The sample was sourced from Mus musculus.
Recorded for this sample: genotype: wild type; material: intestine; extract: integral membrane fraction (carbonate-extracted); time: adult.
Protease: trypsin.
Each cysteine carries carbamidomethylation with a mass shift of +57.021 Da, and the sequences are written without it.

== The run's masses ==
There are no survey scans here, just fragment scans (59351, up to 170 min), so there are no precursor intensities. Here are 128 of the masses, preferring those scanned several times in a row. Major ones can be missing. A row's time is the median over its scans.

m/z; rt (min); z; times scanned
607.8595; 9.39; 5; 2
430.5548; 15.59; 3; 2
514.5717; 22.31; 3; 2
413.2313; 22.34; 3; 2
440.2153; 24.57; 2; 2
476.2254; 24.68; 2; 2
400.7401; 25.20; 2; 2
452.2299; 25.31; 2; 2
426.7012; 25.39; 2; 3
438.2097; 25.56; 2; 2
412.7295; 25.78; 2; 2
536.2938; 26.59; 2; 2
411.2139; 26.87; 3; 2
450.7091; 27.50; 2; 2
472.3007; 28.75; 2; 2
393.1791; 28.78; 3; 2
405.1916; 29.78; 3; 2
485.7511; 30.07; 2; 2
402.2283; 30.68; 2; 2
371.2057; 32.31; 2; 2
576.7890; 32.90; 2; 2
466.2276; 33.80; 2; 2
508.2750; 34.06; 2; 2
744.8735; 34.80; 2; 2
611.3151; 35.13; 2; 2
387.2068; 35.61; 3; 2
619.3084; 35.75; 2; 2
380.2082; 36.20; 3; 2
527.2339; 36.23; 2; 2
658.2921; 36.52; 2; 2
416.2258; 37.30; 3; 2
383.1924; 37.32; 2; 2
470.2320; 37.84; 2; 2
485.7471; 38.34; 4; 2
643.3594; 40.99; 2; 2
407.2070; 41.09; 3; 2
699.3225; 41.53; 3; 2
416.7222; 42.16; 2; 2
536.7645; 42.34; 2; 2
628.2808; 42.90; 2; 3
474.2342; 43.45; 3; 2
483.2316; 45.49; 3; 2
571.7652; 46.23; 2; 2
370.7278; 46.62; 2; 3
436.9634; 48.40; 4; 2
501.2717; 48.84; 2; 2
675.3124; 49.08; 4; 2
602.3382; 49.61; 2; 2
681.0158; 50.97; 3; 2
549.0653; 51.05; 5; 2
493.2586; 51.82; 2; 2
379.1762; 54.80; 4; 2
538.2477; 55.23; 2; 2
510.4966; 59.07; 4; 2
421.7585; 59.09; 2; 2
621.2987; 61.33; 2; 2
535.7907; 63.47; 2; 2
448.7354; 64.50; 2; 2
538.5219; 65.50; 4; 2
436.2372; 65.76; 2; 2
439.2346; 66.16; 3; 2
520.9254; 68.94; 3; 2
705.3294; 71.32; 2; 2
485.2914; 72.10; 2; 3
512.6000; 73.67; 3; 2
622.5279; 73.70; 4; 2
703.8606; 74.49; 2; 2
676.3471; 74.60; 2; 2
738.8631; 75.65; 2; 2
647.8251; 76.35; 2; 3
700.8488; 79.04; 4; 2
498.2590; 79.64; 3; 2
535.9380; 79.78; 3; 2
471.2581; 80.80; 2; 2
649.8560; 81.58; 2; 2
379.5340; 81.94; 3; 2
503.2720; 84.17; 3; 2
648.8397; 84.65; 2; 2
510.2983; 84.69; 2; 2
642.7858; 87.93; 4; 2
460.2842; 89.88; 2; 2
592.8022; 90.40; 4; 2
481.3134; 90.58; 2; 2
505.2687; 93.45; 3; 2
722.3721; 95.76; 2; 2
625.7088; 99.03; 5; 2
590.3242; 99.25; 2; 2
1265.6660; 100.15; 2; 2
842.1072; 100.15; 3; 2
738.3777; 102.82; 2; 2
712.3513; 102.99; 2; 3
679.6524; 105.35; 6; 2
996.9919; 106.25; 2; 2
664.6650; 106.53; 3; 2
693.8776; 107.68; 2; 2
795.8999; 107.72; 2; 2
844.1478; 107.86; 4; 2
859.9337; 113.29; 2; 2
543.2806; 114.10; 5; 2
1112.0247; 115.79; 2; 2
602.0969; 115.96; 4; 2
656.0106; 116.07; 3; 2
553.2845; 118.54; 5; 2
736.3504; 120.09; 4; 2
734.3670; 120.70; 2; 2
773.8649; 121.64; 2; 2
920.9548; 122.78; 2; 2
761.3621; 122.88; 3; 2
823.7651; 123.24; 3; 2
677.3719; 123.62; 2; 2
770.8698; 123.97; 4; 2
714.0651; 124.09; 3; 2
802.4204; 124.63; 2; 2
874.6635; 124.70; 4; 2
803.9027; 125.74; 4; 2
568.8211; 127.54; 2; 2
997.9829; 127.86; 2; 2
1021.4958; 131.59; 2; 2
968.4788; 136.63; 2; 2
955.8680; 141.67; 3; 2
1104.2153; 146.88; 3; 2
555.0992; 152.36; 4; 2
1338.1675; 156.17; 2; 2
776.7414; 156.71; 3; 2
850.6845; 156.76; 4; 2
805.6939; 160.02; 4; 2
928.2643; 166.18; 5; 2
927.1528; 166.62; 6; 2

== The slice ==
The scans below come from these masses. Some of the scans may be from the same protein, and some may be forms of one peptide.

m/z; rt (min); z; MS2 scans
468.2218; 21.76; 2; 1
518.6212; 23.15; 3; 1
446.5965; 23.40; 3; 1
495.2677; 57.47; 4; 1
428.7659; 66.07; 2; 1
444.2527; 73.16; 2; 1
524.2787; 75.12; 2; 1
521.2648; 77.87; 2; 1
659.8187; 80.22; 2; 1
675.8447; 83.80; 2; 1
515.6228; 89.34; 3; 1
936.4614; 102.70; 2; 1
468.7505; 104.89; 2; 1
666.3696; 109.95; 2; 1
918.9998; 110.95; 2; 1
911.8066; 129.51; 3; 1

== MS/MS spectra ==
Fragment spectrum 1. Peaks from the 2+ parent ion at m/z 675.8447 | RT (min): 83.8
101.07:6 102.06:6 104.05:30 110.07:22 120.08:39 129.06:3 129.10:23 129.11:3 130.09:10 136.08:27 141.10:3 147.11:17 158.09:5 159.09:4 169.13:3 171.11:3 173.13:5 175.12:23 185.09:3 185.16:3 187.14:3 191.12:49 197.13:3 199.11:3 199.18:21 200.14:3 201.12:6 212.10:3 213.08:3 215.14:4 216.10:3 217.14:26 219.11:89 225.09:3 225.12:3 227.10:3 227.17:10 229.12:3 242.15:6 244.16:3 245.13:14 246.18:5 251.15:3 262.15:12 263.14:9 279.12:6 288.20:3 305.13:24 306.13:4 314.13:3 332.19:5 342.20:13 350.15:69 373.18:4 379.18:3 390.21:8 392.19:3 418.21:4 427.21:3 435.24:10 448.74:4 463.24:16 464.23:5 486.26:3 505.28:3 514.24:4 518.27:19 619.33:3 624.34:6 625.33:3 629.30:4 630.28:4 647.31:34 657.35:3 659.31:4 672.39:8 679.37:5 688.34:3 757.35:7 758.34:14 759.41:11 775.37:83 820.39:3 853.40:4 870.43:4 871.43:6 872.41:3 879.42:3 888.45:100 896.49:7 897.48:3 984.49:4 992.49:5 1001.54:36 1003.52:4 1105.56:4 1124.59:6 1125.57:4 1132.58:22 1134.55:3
Fragment annotation:
  175.12 y1 +R
  262.15 y2 +S
  390.21 y3 +Q
  518.27 y4 +Q
  647.31 y5 +E
  775.37 y6 +Q
  888.45 y7 +I
  1001.54 y8 +I
  1132.58 y9 +M
  219.11 b2 +AF
  350.15 b3 +M
  463.24 b4 +I
  158.09 y1-NH3
  373.18 y3-NH3
  629.30 y5-H2O
  630.28 y5-NH3
  757.35 y6-H2O
  758.34 y6-NH3
  379.18 y6-H2O^2+
  871.43 y7-NH3
  191.12 a2
  435.24 a4
  199.18 int. II-CO
  217.14 int. MI-CO
  227.17 int. II
  242.15 int. IQ
  245.13 int. MI
  279.12 int. FM
  505.28 int. FMII
  101.07 Q immonium
  102.06 E immonium
  104.05 M immonium
  120.08 F immonium
  129.11 R immonium
Best match: AFMIIQEQQSR
Probability: 0.99

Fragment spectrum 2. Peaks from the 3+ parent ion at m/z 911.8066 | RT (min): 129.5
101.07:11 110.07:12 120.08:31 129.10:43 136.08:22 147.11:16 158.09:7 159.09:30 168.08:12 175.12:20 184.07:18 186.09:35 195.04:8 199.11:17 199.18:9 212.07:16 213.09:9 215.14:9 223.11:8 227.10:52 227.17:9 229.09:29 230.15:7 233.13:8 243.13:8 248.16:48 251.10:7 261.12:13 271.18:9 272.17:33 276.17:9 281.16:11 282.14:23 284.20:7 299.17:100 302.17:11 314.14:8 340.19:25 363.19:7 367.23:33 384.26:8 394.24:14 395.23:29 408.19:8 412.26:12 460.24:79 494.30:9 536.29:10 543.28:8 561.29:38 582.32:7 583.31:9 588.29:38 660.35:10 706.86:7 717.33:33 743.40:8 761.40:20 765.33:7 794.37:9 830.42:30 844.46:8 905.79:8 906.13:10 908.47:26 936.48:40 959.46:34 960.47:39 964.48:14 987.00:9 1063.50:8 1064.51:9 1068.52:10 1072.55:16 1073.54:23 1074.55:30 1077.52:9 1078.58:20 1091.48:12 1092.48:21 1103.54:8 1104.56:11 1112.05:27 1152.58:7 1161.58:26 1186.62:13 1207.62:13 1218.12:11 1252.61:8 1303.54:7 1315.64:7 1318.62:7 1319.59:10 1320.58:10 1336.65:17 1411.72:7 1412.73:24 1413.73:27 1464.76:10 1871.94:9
Fragment annotation:
  147.11 y1 +K
  248.16 y2 +T
  363.19 y3 +D
  460.24 y4 +P
  561.29 y5 +T
  660.35 y6 +V
  908.47 y8 +FT
  1078.58 y10 +GI
  1207.62 y11 +E
  1336.65 y12 +E
  1464.76 y13 +K
  1871.94 y16 +PYF
  936.48 y16^2+
  1068.52 y18^2+ +YT
  1112.05 y19^2+ +S
  1161.58 y20^2+ +V
  1218.12 y21^2+ +I
  186.09 b2 +QG
  299.17 b3 +L
  412.26 b4 +I
  987.00 b17^2+
  129.10 y1-H2O
  230.15 y2-H2O
  543.28 y5-H2O
  1103.54 y19-NH3^2+
  1152.58 y20-H2O^2+
  168.08 b2-H2O
  281.16 b3-H2O
  282.14 b3-NH3
  394.24 b4-H2O
  395.23 b4-NH3
  494.30 b5-NH3
  743.40 b7-H2O
  844.46 b8-H2O
  1252.61 b11-NH3
  101.07 a1
  158.09 a2
  271.18 a3
  906.13 p-NH3^3+
  199.11 int. TP
  199.18 int. LI-CO
  213.09 int. PD
  223.11 int. SY-CO
  227.17 int. LI
  233.13 int. PY-CO
  251.10 int. SY
  261.12 int. PY
  276.17 int. FK
  284.20 int. GLI
  302.17 int. TVT
  314.14 int. TPD
  408.19 int. PYF
  536.29 int. PYFK
  794.37 int. PYFKEE
  120.08 F immonium
  136.08 Y immonium
Best match: QGLIVSYTPYFKEEGIFTVTPDTK
Probability: 0.99
Probable second peptide in the scan: NNPETNKYDGWPELLELEGCVPR, 3+, precursor 910.77. Ions: y1 175.12, b2 229.09, y2 272.17, y5 588.29, y6 717.33, y7 830.42, y8 959.46, y9 1072.55, y12 1411.72

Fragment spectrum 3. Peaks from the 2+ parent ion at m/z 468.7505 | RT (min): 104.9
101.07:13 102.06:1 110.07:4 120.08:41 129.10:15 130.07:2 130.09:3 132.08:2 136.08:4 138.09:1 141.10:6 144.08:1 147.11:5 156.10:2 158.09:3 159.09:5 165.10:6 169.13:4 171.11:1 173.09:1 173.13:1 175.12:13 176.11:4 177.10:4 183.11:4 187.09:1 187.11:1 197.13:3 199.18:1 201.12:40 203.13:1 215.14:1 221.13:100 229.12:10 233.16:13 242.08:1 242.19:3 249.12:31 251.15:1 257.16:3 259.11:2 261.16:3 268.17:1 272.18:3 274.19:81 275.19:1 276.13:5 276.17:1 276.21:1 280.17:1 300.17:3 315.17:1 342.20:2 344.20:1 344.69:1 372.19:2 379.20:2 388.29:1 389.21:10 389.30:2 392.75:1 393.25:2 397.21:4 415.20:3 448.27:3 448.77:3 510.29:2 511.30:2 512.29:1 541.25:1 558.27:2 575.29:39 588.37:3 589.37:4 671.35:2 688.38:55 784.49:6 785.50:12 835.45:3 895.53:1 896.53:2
Fragment annotation:
  175.12 y1 +R
  274.19 y2 +V
  389.21 y3 +D
  575.29 y4 +W
  688.38 y5 +I
  344.69 y5^2+
  835.45 y6 +F
  249.12 b2 +TF
  158.09 y1-NH3
  257.16 y2-NH3
  372.19 y3-NH3
  558.27 y4-NH3
  671.35 y5-NH3
  344.20 b3-H2O
  221.13 a2
  233.16 int. FI-CO
  261.16 int. FI
  272.18 int. IW-CO
  300.17 int. IW
  415.20 int. IWD
  120.08 F immonium
  159.09 W immonium
Best match: TFIWDVR
Probability: 0.99
Probable second peptide in the scan: DLLFQPVAELKK, 3+, precursor 467.61. Ions: y1 147.11, b2 229.12, b3 342.20, y3 388.29, y5 588.37, y7 784.49

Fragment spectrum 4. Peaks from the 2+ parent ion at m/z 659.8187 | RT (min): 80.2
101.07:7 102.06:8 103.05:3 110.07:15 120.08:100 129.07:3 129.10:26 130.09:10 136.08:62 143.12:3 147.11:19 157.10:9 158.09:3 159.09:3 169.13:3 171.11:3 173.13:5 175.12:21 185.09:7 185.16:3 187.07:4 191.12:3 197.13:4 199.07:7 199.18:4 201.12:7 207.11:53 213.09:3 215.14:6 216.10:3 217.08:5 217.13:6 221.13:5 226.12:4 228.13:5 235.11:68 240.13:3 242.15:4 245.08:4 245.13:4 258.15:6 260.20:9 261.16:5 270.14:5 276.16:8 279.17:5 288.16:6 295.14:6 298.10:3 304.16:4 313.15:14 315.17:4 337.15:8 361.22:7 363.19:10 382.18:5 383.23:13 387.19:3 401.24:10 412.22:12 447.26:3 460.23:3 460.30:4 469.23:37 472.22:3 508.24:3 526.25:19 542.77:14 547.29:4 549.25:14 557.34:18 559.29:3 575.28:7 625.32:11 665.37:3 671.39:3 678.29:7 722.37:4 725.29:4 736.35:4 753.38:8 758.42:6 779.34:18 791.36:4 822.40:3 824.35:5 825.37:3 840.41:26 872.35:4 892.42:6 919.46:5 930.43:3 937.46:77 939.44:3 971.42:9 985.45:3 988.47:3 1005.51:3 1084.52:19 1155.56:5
Fragment annotation:
  147.11 y1 +K
  276.16 y2 +E
  363.19 y3 +S
  526.25 y4 +Y
  625.32 y5 +V
  840.41 y7 +SQ
  937.46 y8 +P
  469.23 y8^2+
  1084.52 y9 +F
  542.77 y9^2+
  1155.56 y10 +A
  235.11 b2 +YA
  382.18 b3 +F
  129.10 y1-H2O
  130.09 y1-NH3
  258.15 y2-H2O
  508.24 y4-H2O
  736.35 y6-NH3
  822.40 y7-H2O
  919.46 y8-H2O
  460.23 y8-H2O^2+
  207.11 a2
  157.10 int. PS-CO
  185.09 int. PS
  199.07 int. SE-H2O
  216.10 int. SQ
  217.08 int. SE
  217.13 int. FP-CO
  228.13 int. QV
  245.13 int. FP
  295.14 int. PSQ-H2O
  313.15 int. PSQ
  315.17 int. SQV
  412.22 int. PSQV
  575.28 int. PSQVY
  101.07 Q immonium
  102.06 E immonium
  120.08 F immonium
  136.08 Y immonium
Best match: YAFPSQVYSEK
Probability: 0.99

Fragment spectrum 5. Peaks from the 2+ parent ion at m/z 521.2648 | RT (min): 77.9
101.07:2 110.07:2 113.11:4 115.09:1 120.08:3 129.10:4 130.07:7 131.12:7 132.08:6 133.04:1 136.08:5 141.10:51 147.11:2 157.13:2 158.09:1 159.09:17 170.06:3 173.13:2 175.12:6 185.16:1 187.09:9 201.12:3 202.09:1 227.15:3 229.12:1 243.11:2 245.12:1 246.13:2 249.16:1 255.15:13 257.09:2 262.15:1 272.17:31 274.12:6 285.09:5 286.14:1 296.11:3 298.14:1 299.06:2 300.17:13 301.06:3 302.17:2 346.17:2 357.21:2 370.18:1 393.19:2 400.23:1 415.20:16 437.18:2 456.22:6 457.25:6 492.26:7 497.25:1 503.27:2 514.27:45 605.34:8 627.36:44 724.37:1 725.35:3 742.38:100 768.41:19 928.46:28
Fragment annotation:
  175.12 y1 +R
  262.15 y2 +S
  393.19 y3 +M
  492.26 y4 +V
  605.34 y5 +I
  768.41 y6 +Y
  274.12 b2 +IC
  437.18 b3 +Y
  158.09 y1-NH3
  245.12 y2-NH3
  246.13 a2
  133.04 C(cam) immonium
  136.08 Y immonium
Best match: ICYIVMSR
Probability: 0.99
Probable second peptide in the scan: LWDIGGQPR, 2+, precursor 521.28. Ions: b2 300.17, y3 400.23, b3 415.20, y4 457.25, y5 514.27, y6 627.36, y7 742.38

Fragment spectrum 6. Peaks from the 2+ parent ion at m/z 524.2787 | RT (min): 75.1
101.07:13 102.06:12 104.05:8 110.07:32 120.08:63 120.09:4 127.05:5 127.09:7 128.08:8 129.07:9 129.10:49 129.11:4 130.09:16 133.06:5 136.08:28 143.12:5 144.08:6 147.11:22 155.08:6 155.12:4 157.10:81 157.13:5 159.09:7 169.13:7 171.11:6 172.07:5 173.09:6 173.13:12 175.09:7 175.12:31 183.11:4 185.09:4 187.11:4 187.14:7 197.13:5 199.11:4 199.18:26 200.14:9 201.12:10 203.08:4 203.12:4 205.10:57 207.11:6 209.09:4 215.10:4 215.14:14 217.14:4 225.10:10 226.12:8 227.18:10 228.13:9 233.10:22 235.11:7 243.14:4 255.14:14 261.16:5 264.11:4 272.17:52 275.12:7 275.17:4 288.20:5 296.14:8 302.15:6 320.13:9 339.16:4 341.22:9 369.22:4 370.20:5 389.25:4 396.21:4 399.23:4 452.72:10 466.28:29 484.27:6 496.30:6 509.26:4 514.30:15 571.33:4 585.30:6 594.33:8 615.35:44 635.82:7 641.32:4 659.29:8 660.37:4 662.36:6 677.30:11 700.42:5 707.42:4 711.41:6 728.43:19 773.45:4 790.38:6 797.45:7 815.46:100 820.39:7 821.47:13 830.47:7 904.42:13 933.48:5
Fragment annotation:
  175.12 y1 +R
  272.17 y2 +P
  514.30 y4 +IE
  615.35 y5 +T
  728.43 y6 +L
  815.46 y7 +S
  233.10 b2 +TM
  320.13 b3 +S
  255.14 y2-NH3
  797.45 y7-H2O
  399.23 y7-H2O^2+
  205.10 a2
  102.06 E immonium
  104.05 M immonium
  129.11 R immonium
Best match: TMSLTIEPR
Probability: 0.99

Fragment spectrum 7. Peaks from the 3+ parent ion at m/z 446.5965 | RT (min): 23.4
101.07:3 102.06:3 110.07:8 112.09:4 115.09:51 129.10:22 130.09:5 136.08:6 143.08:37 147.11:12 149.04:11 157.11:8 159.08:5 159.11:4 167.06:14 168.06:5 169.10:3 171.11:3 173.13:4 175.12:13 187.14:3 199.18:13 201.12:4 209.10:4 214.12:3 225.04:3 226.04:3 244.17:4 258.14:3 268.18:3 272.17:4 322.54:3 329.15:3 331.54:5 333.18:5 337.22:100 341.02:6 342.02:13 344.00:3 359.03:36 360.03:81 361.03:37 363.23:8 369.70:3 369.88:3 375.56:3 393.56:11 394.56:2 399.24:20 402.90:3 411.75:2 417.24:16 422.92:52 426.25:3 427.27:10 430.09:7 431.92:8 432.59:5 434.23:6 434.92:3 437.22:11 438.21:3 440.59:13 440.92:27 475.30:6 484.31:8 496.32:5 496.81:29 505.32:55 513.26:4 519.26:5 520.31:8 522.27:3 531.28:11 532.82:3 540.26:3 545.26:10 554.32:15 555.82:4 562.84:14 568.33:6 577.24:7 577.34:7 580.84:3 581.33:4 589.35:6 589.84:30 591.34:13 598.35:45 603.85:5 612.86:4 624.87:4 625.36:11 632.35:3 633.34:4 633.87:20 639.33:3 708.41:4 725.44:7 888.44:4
Fragment annotation:
  175.12 y1 +R
  272.17 y2 +P
  725.44 y6
  363.23 y6^2+
  505.32 y8^2+ +KR
  562.84 y9^2+ +D
  375.56 y9^3+
  598.35 y10^2+ +A
  399.24 y10^3+
  633.87 y11^2+ +A
  422.92 y11^3+
  143.08 b2 +AA
  214.12 b3 +A
  329.15 b4 +D
  157.11 y1-H2O
  708.41 y6-NH3
  496.32 y8-H2O^2+
  496.81 y8-NH3^2+
  554.32 y9-NH3^2+
  589.35 y10-H2O^2+
  589.84 y10-NH3^2+
  624.87 y11-H2O^2+
  625.36 y11-NH3^2+
  115.09 a2
  440.59 p-H2O^3+
  440.92 p-NH3^3+
  112.09 R-NH3 immonium
Best match: AAADKRPTVRPR
Probability: 0.99

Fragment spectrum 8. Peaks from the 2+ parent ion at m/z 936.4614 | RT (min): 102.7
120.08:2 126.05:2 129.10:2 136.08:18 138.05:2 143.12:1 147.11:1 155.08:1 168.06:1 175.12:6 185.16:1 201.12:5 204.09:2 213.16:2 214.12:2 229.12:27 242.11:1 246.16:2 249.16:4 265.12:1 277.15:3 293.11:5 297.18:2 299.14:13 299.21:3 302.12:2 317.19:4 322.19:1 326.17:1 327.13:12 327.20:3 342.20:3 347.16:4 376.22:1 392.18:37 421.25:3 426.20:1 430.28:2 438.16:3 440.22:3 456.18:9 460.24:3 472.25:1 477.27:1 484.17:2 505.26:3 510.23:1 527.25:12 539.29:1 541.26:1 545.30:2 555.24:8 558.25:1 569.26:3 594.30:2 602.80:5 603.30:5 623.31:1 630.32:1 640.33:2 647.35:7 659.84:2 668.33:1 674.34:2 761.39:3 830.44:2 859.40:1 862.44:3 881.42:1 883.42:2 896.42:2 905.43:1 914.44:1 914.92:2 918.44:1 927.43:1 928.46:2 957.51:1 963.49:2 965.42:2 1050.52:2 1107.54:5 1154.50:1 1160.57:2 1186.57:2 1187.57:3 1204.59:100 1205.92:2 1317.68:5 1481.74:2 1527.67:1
Fragment annotation:
  175.12 y1 +R
  322.19 y2 +F
  421.25 y3 +V
  647.35 y5 +PE
  761.39 y6 +N
  862.44 y7 +T
  963.49 y8 +T
  1050.52 y9 +S
  1107.54 y10 +G
  1204.59 y11 +P
  602.80 y11^2+
  1317.68 y12 +I
  229.12 b2 +VE
  392.18 b3 +Y
  555.24 b4 +Y
  668.33 b5 +I
  630.32 y5-NH3
  1186.57 y11-H2O
  1187.57 y11-NH3
  201.12 a2
  527.25 a4
  640.33 a5
  155.08 int. PG
  242.11 int. PGS
  249.16 int. YI-CO
  265.12 int. EY-CO
  277.15 int. YI
  293.11 int. EY
  299.14 int. YY-CO
  326.17 int. PEV
  327.13 int. YY
  438.16 int. EYY-H2O
  440.22 int. YYI
  456.18 int. EYY
  558.25 int. PGSTTN
  569.26 int. EYYI
  120.08 F immonium
  136.08 Y immonium
  603.30 y11^2+ isotope
Best match: VEYYIPGSTTNPEVFR
Probability: 0.99

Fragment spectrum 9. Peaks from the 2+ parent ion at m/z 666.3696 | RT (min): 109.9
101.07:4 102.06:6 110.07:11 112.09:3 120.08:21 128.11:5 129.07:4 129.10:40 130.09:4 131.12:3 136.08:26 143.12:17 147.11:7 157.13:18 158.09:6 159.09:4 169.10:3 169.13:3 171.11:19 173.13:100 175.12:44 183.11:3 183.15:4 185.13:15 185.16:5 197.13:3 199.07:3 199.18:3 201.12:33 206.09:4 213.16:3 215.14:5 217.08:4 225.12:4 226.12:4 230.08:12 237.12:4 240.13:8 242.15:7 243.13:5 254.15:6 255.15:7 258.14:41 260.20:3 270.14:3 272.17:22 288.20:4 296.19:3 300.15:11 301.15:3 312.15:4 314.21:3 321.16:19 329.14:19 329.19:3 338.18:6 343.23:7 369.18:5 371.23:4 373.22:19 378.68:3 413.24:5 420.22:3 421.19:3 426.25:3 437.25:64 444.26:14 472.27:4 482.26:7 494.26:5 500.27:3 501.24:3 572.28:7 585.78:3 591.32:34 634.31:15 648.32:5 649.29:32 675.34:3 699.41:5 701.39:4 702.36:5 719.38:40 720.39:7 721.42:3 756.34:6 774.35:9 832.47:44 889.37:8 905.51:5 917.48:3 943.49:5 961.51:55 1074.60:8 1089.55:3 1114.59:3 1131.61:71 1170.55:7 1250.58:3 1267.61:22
Fragment annotation:
  175.12 y1 +R
  272.17 y2 +P
  373.22 y3 +T
  444.26 y4 +A
  591.32 y5 +F
  719.38 y6 +Q
  832.47 y7 +L
  961.51 y8 +E
  1074.60 y9 +L
  1131.61 y10 +G
  201.12 b2 +SI
  258.14 b3 +G
  371.23 b4 +L
  500.27 b5 +E
  158.09 y1-NH3
  255.15 y2-NH3
  426.25 y4-H2O
  702.36 y6-NH3
  943.49 y8-H2O
  1114.59 y10-NH3
  183.11 b2-H2O
  240.13 b3-H2O
  482.26 b5-H2O
  173.13 a2
  343.23 a4
  143.12 int. IG-CO
  171.11 int. IG
  215.14 int. LE-CO
  225.12 int. LE-H2O
  242.15 int. LQ
  243.13 int. LE
  270.14 int. ATP
  300.15 int. GLE
  413.24 int. IGLE
  101.07 Q immonium
  102.06 E immonium
  112.09 R-NH3 immonium
  120.08 F immonium
Best match: SIGLELQFATPR
Probability: 0.99

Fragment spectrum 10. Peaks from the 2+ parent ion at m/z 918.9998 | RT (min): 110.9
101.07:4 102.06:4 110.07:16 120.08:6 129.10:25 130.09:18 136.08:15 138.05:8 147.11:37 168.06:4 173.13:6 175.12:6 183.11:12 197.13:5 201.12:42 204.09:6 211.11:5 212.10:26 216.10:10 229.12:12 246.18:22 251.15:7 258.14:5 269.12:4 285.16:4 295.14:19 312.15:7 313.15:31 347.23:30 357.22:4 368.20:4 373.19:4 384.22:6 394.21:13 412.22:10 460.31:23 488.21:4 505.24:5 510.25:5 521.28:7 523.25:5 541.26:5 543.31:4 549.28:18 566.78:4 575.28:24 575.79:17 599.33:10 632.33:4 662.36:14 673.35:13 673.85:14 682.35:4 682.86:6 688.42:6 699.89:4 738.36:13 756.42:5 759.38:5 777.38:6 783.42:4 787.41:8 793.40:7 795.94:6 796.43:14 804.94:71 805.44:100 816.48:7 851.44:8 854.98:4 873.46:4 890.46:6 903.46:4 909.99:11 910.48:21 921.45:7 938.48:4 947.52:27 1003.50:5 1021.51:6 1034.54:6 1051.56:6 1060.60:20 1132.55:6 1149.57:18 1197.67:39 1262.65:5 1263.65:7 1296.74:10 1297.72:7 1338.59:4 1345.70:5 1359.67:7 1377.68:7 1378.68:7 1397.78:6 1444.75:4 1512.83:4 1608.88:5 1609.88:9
Fragment annotation:
  147.11 y1 +K
  246.18 y2 +V
  347.23 y3 +T
  460.31 y4 +I
  688.42 y6 +LD
  816.48 y7 +Q
  947.52 y8 +M
  1060.60 y9 +L
  1197.67 y10 +H
  599.33 y10^2+
  1296.74 y11 +V
  1397.78 y12 +T
  756.42 y13^2+ +N
  1608.88 y14 +P
  804.94 y14^2+
  229.12 b2 +EV
  541.26 b5 +PNT
  777.38 b7 +VH
  890.46 b8 +L
  1021.51 b9 +M
  1149.57 b10 +Q
  575.28 b10^2+
  1262.65 b11 +L
  1377.68 b12 +D
  129.10 y1-H2O
  130.09 y1-NH3
  795.94 y14-H2O^2+
  796.43 y14-NH3^2+
  211.11 b2-H2O
  523.25 b5-H2O
  759.38 b7-H2O
  1003.50 b9-H2O
  1132.55 b10-NH3
  1359.67 b12-H2O
  787.41 b14-H2O^2+
  102.06 a1
  201.12 a2
  909.99 p-H2O^2+
  910.48 p-NH3^2+
  197.13 int. VP
  212.10 int. PN
  216.10 int. NT
  251.15 int. HL
  295.14 int. PNT-H2O
  313.15 int. PNT
  373.19 int. LMQ
  412.22 int. VPNT
  549.28 int. PNTVH
  662.36 int. PNTVHL
  101.07 Q immonium
  110.07 H immonium
  805.44 y14^2+ isotope
  1263.65 b11 isotope
  1378.68 b12 isotope
  1609.88 y14 isotope
Best match: EVPNTVHLMQLDITVK
Probability: 0.99

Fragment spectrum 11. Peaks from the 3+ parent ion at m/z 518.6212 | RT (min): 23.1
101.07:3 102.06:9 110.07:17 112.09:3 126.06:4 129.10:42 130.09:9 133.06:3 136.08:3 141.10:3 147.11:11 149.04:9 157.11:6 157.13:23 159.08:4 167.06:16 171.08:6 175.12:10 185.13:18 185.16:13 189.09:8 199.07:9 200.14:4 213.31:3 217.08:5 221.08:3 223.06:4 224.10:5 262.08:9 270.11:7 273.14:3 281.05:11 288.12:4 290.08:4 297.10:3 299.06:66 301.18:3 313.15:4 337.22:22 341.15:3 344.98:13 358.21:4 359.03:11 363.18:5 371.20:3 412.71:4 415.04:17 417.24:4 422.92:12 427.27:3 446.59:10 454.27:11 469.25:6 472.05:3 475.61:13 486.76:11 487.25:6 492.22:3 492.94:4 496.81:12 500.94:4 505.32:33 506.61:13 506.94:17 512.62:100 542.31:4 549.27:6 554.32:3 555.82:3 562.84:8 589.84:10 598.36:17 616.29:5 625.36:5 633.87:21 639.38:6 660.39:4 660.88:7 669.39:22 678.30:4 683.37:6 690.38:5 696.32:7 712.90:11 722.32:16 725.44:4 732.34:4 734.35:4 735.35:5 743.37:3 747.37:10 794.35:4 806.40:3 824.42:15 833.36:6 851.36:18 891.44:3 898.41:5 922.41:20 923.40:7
Compared with scan 7, this peptide measures about 216.07 Da heavier. Shared peaks include that scan's y1, y6, y8^2+, y9^2+, y10^2+, y11^2+ and y11^3+.
Fragment annotation:
  175.12 y1 +R
  725.44 y6
  505.32 y8^2+ +KR
  562.84 y9^2+ +D
  598.36 y10^2+ +A
  633.87 y11^2+ +A
  422.92 y11^3+
  669.39 y12^2+ +A
  446.59 y12^3+
  712.90 y13^2+ +S
  475.61 y13^3+
  217.08 b2 +ES
  288.12 b3 +A
  690.38 b13^2+
  157.11 y1-H2O
  496.81 y8-NH3^2+
  554.32 y9-NH3^2+
  589.84 y10-NH3^2+
  625.36 y11-NH3^2+
  660.39 y12-H2O^2+
  660.88 y12-NH3^2+
  199.07 b2-H2O
  270.11 b3-H2O
  341.15 b4-H2O
  102.06 a1
  189.09 a2
  512.62 p-H2O^3+
  112.09 R-NH3 immonium
Best match: ESAAADKRPTVRPR
Probability: 0.99

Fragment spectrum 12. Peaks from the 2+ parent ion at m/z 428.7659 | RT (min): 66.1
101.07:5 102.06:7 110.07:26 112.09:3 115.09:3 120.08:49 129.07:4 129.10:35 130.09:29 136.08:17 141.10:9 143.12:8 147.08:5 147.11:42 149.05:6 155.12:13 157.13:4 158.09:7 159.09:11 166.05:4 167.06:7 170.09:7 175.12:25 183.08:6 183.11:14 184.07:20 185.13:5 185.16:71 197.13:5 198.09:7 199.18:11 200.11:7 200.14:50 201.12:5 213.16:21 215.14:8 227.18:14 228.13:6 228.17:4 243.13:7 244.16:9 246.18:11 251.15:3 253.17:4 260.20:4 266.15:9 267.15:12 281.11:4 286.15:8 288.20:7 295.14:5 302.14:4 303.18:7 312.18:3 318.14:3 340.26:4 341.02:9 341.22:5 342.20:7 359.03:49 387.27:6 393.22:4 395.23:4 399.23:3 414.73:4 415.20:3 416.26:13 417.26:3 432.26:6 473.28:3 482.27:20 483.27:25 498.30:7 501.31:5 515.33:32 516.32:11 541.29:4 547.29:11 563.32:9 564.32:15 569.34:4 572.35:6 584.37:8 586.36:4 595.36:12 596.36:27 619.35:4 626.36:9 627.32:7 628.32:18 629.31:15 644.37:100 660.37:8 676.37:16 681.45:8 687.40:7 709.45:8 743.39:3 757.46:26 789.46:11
Fragment annotation:
  147.08 y1 +Q
  303.18 y2 +R
  416.26 y3 +L
  515.33 y4 +V
  644.37 y5 +E
  757.46 y6 +L
  213.16 b2 +VL
  342.20 b3 +E
  129.07 y1-H2O
  286.15 y2-NH3
  399.23 y3-NH3
  498.30 y4-NH3
  626.36 y5-H2O
  185.16 a2
  101.07 Q immonium
  102.06 E immonium
  112.09 R-NH3 immonium
Best match: VLEVLRQ
Probability: 0.99

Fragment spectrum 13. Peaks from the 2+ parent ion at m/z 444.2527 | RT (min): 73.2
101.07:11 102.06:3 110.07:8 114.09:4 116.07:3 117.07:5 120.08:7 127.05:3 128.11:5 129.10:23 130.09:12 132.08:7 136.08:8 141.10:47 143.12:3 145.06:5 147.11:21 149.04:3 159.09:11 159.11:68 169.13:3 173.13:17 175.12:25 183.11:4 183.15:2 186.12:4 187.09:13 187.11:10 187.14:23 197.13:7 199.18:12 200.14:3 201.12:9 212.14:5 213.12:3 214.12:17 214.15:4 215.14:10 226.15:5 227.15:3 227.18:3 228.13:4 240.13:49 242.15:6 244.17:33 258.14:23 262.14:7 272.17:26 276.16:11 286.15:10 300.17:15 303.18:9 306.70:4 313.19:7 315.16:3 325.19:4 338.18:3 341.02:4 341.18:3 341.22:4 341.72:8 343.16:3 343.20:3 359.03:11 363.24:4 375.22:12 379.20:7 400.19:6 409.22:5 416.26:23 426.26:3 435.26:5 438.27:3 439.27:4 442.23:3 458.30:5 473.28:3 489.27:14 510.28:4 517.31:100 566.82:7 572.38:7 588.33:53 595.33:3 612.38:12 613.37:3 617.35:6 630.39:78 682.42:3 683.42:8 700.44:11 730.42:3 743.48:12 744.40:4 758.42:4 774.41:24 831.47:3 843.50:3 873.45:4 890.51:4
Fragment annotation:
  147.11 y1 +K
  276.16 y2 +E
  375.22 y3 +V
  489.27 y4 +N
  588.33 y5 +V
  774.41 y6 +W
  300.17 b2 +LW
  129.10 y1-H2O
  130.09 y1-NH3
  258.14 y2-H2O
  379.20 y6-NH3^2+
  272.17 a2
  313.19 int. VNV
  343.16 int. NVE
  400.19 int. WVN
  442.23 int. VNVE
  102.06 E immonium
  159.09 W immonium
Best match: LWVNVEK
Probability: 0.99

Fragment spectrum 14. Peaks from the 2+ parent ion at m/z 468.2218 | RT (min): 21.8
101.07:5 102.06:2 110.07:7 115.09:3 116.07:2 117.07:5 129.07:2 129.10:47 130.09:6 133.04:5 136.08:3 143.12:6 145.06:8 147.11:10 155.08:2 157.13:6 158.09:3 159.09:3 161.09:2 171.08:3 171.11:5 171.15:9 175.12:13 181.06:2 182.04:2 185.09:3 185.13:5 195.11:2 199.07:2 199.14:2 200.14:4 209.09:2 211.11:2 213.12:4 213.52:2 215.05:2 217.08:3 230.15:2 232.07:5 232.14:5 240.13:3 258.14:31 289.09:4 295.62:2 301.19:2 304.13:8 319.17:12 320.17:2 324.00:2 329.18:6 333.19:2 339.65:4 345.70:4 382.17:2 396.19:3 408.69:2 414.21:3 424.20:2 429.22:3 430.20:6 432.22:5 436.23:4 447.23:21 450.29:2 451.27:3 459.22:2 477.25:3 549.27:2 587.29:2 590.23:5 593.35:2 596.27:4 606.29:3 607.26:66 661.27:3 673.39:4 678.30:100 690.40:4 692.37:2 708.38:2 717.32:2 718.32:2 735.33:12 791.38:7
Fragment annotation:
  175.12 y1 +R
  232.14 y2 +G
  319.17 y3 +S
  447.23 y4 +Q
  607.26 y5 +C
  304.13 y5^2+
  678.30 y6 +A
  339.65 y6^2+
  791.38 y7 +L
  396.19 y7^2+
  145.06 b2 +SG
  258.14 b3 +L
  329.18 b4 +A
  158.09 y1-NH3
  429.22 y4-H2O
  430.20 y4-NH3
  590.23 y5-NH3
  295.62 y5-NH3^2+
  661.27 y6-NH3
  240.13 b3-H2O
  117.07 a2
  230.15 a3
  301.19 a4
  459.22 p-H2O^2+
  143.12 int. GL-CO
  157.13 int. LA-CO
  171.11 int. GL
  185.13 int. LA
  232.07 int. AC
  289.09 int. CQ
  101.07 Q immonium
  133.04 C(cam) immonium
Best match: SGLACQSGR
Probability: 0.99

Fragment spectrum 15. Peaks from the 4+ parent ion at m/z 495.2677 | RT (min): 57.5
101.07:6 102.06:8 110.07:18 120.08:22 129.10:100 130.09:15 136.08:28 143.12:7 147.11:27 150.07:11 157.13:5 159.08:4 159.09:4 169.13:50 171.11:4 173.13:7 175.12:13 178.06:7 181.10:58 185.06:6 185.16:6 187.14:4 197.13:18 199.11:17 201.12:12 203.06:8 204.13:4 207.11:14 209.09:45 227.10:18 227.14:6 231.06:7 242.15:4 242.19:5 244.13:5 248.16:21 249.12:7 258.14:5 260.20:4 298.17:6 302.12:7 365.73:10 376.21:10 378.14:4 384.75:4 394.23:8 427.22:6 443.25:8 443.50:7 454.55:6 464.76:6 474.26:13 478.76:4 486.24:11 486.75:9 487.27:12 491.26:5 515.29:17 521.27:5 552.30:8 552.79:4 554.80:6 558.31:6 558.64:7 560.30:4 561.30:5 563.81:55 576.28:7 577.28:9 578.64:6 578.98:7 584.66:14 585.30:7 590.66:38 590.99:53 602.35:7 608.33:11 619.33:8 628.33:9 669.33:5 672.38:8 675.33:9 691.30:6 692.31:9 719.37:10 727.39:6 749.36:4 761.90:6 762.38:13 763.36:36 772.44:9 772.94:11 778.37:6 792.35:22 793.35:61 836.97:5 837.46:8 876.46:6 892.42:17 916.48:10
Fragment annotation:
  147.11 y1 +K
  248.16 y2 +T
  474.26 y4 +PE
  602.35 y5 +K
  365.73 y6^2+ +K
  487.27 y9^2+ +AGD
  608.33 y11^2+ +LE
  672.38 y12^2+ +K
  772.44 y14^2+ +SL
  515.29 y14^3+
  558.31 y15^3+ +E
  590.66 y16^3+ +P
  443.25 y16^4+
  209.09 b2 +[Gln->pyro-Glu]-QP
  916.48 b17^2+
  129.10 y1-H2O
  130.09 y1-NH3
  181.10 a2
  427.22 int. PESL
  101.07 Q immonium
  102.06 E immonium
  443.50 y16^4+ isotope
  558.64 y15^3+ isotope
  590.99 y16^3+ isotope
  772.94 y14^2+ isotope
Best match: [Gln->pyro-Glu]-QPPESLKLEAGDKKPETK
Probability: 0.99

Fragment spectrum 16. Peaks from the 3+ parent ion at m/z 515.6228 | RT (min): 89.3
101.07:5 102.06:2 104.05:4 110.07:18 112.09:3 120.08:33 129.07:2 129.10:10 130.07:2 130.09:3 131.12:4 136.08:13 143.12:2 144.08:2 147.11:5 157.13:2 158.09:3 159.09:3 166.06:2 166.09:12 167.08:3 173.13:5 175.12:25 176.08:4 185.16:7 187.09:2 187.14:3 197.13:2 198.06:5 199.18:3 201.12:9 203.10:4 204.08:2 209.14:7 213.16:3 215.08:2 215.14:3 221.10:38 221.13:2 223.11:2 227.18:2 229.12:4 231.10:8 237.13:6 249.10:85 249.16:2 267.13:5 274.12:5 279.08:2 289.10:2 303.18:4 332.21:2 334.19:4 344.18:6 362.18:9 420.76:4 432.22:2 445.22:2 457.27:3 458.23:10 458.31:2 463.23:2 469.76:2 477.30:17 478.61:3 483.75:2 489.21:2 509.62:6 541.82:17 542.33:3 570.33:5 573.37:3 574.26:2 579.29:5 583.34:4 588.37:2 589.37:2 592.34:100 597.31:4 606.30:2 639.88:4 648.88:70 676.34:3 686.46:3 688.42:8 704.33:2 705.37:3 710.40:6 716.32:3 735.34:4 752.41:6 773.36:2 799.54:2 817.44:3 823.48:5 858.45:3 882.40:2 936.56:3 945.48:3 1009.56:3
Fragment annotation:
  175.12 y1 +R
  458.23 y4 +PGE
  420.76 y7^2+ +IIR
  477.30 y8^2+ +L
  541.82 y9^2+ +E
  592.34 y10^2+ +T
  648.88 y11^2+ +I
  478.61 y12^3+ +H
  249.10 b2 +[Gln->pyro-Glu]-QH
  362.18 b3 +I
  463.23 b4 +T
  158.09 y1-NH3
  597.31 y5-NH3
  710.40 y6-NH3
  823.48 y7-NH3
  936.56 y8-NH3
  583.34 y10-H2O^2+
  639.88 y11-H2O^2+
  445.22 b4-H2O
  574.26 b5-H2O
  344.18 b6-H2O^2+
  221.10 a2
  334.19 a3
  509.62 p-H2O^3+
  187.14 int. IT-CO
  197.13 int. IT-H2O
  199.18 int. LI-CO
  203.10 int. TE-CO
  215.14 int. IT
  227.18 int. LI
  231.10 int. TE
  457.27 int. ITEL
  101.07 Q immonium
  102.06 E immonium
  110.07 H immonium
  112.09 R-NH3 immonium
Best match: [Gln->pyro-Glu]-QHITELIIRPGER
Probability: 0.99

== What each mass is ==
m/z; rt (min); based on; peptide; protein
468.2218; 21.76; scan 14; SGLACQSGR; Cdcp1
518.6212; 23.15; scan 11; ESAAADKRPTVRPR; Ndufs3
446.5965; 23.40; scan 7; AAADKRPTVRPR; Ndufs3
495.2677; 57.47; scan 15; [Gln->pyro-Glu]-QPPESLKLEAGDKKPETK; Ndufs3
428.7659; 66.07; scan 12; VLEVLRQ; Dpy19l1
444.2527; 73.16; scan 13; LWVNVEK; Cdcp1
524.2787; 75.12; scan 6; TMSLTIEPR; Cdcp1
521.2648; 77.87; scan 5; ICYIVMSR; Cdcp1
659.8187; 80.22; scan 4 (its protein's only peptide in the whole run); YAFPSQVYSEK; Tmem184a (rests on one peptide)
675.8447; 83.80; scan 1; AFMIIQEQQSR; Cdcp1
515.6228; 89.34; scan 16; [Gln->pyro-Glu]-QHITELIIRPGER; Cdcp1
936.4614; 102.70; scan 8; VEYYIPGSTTNPEVFR; Cdcp1
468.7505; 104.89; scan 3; TFIWDVR; Cdcp1
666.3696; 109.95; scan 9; SIGLELQFATPR; Cdcp1
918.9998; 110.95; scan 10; EVPNTVHLMQLDITVK; Ndufa6
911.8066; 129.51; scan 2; QGLIVSYTPYFKEEGIFTVTPDTK; Cdcp1

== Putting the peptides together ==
- Scans 1, 2, 3, 5, 6, 8, 9, 13, 14 and 16: 10 peptides of CUB domain-containing protein 1 (Cdcp1, Q5U462). These scans cover residues 55-75, 124-130, 134-145, 281-296, 354-362, 407-413, 531-554 and 595-614 of its 833 residues.
- Scans 7, 11 and 15: 3 peptides of NADH dehydrogenase [ubiquinone] iron-sulfur protein 3, mitochondrial (Ndufs3, Q9DCT2). These scans cover residues 36-49 and 246-263 of its 263 residues.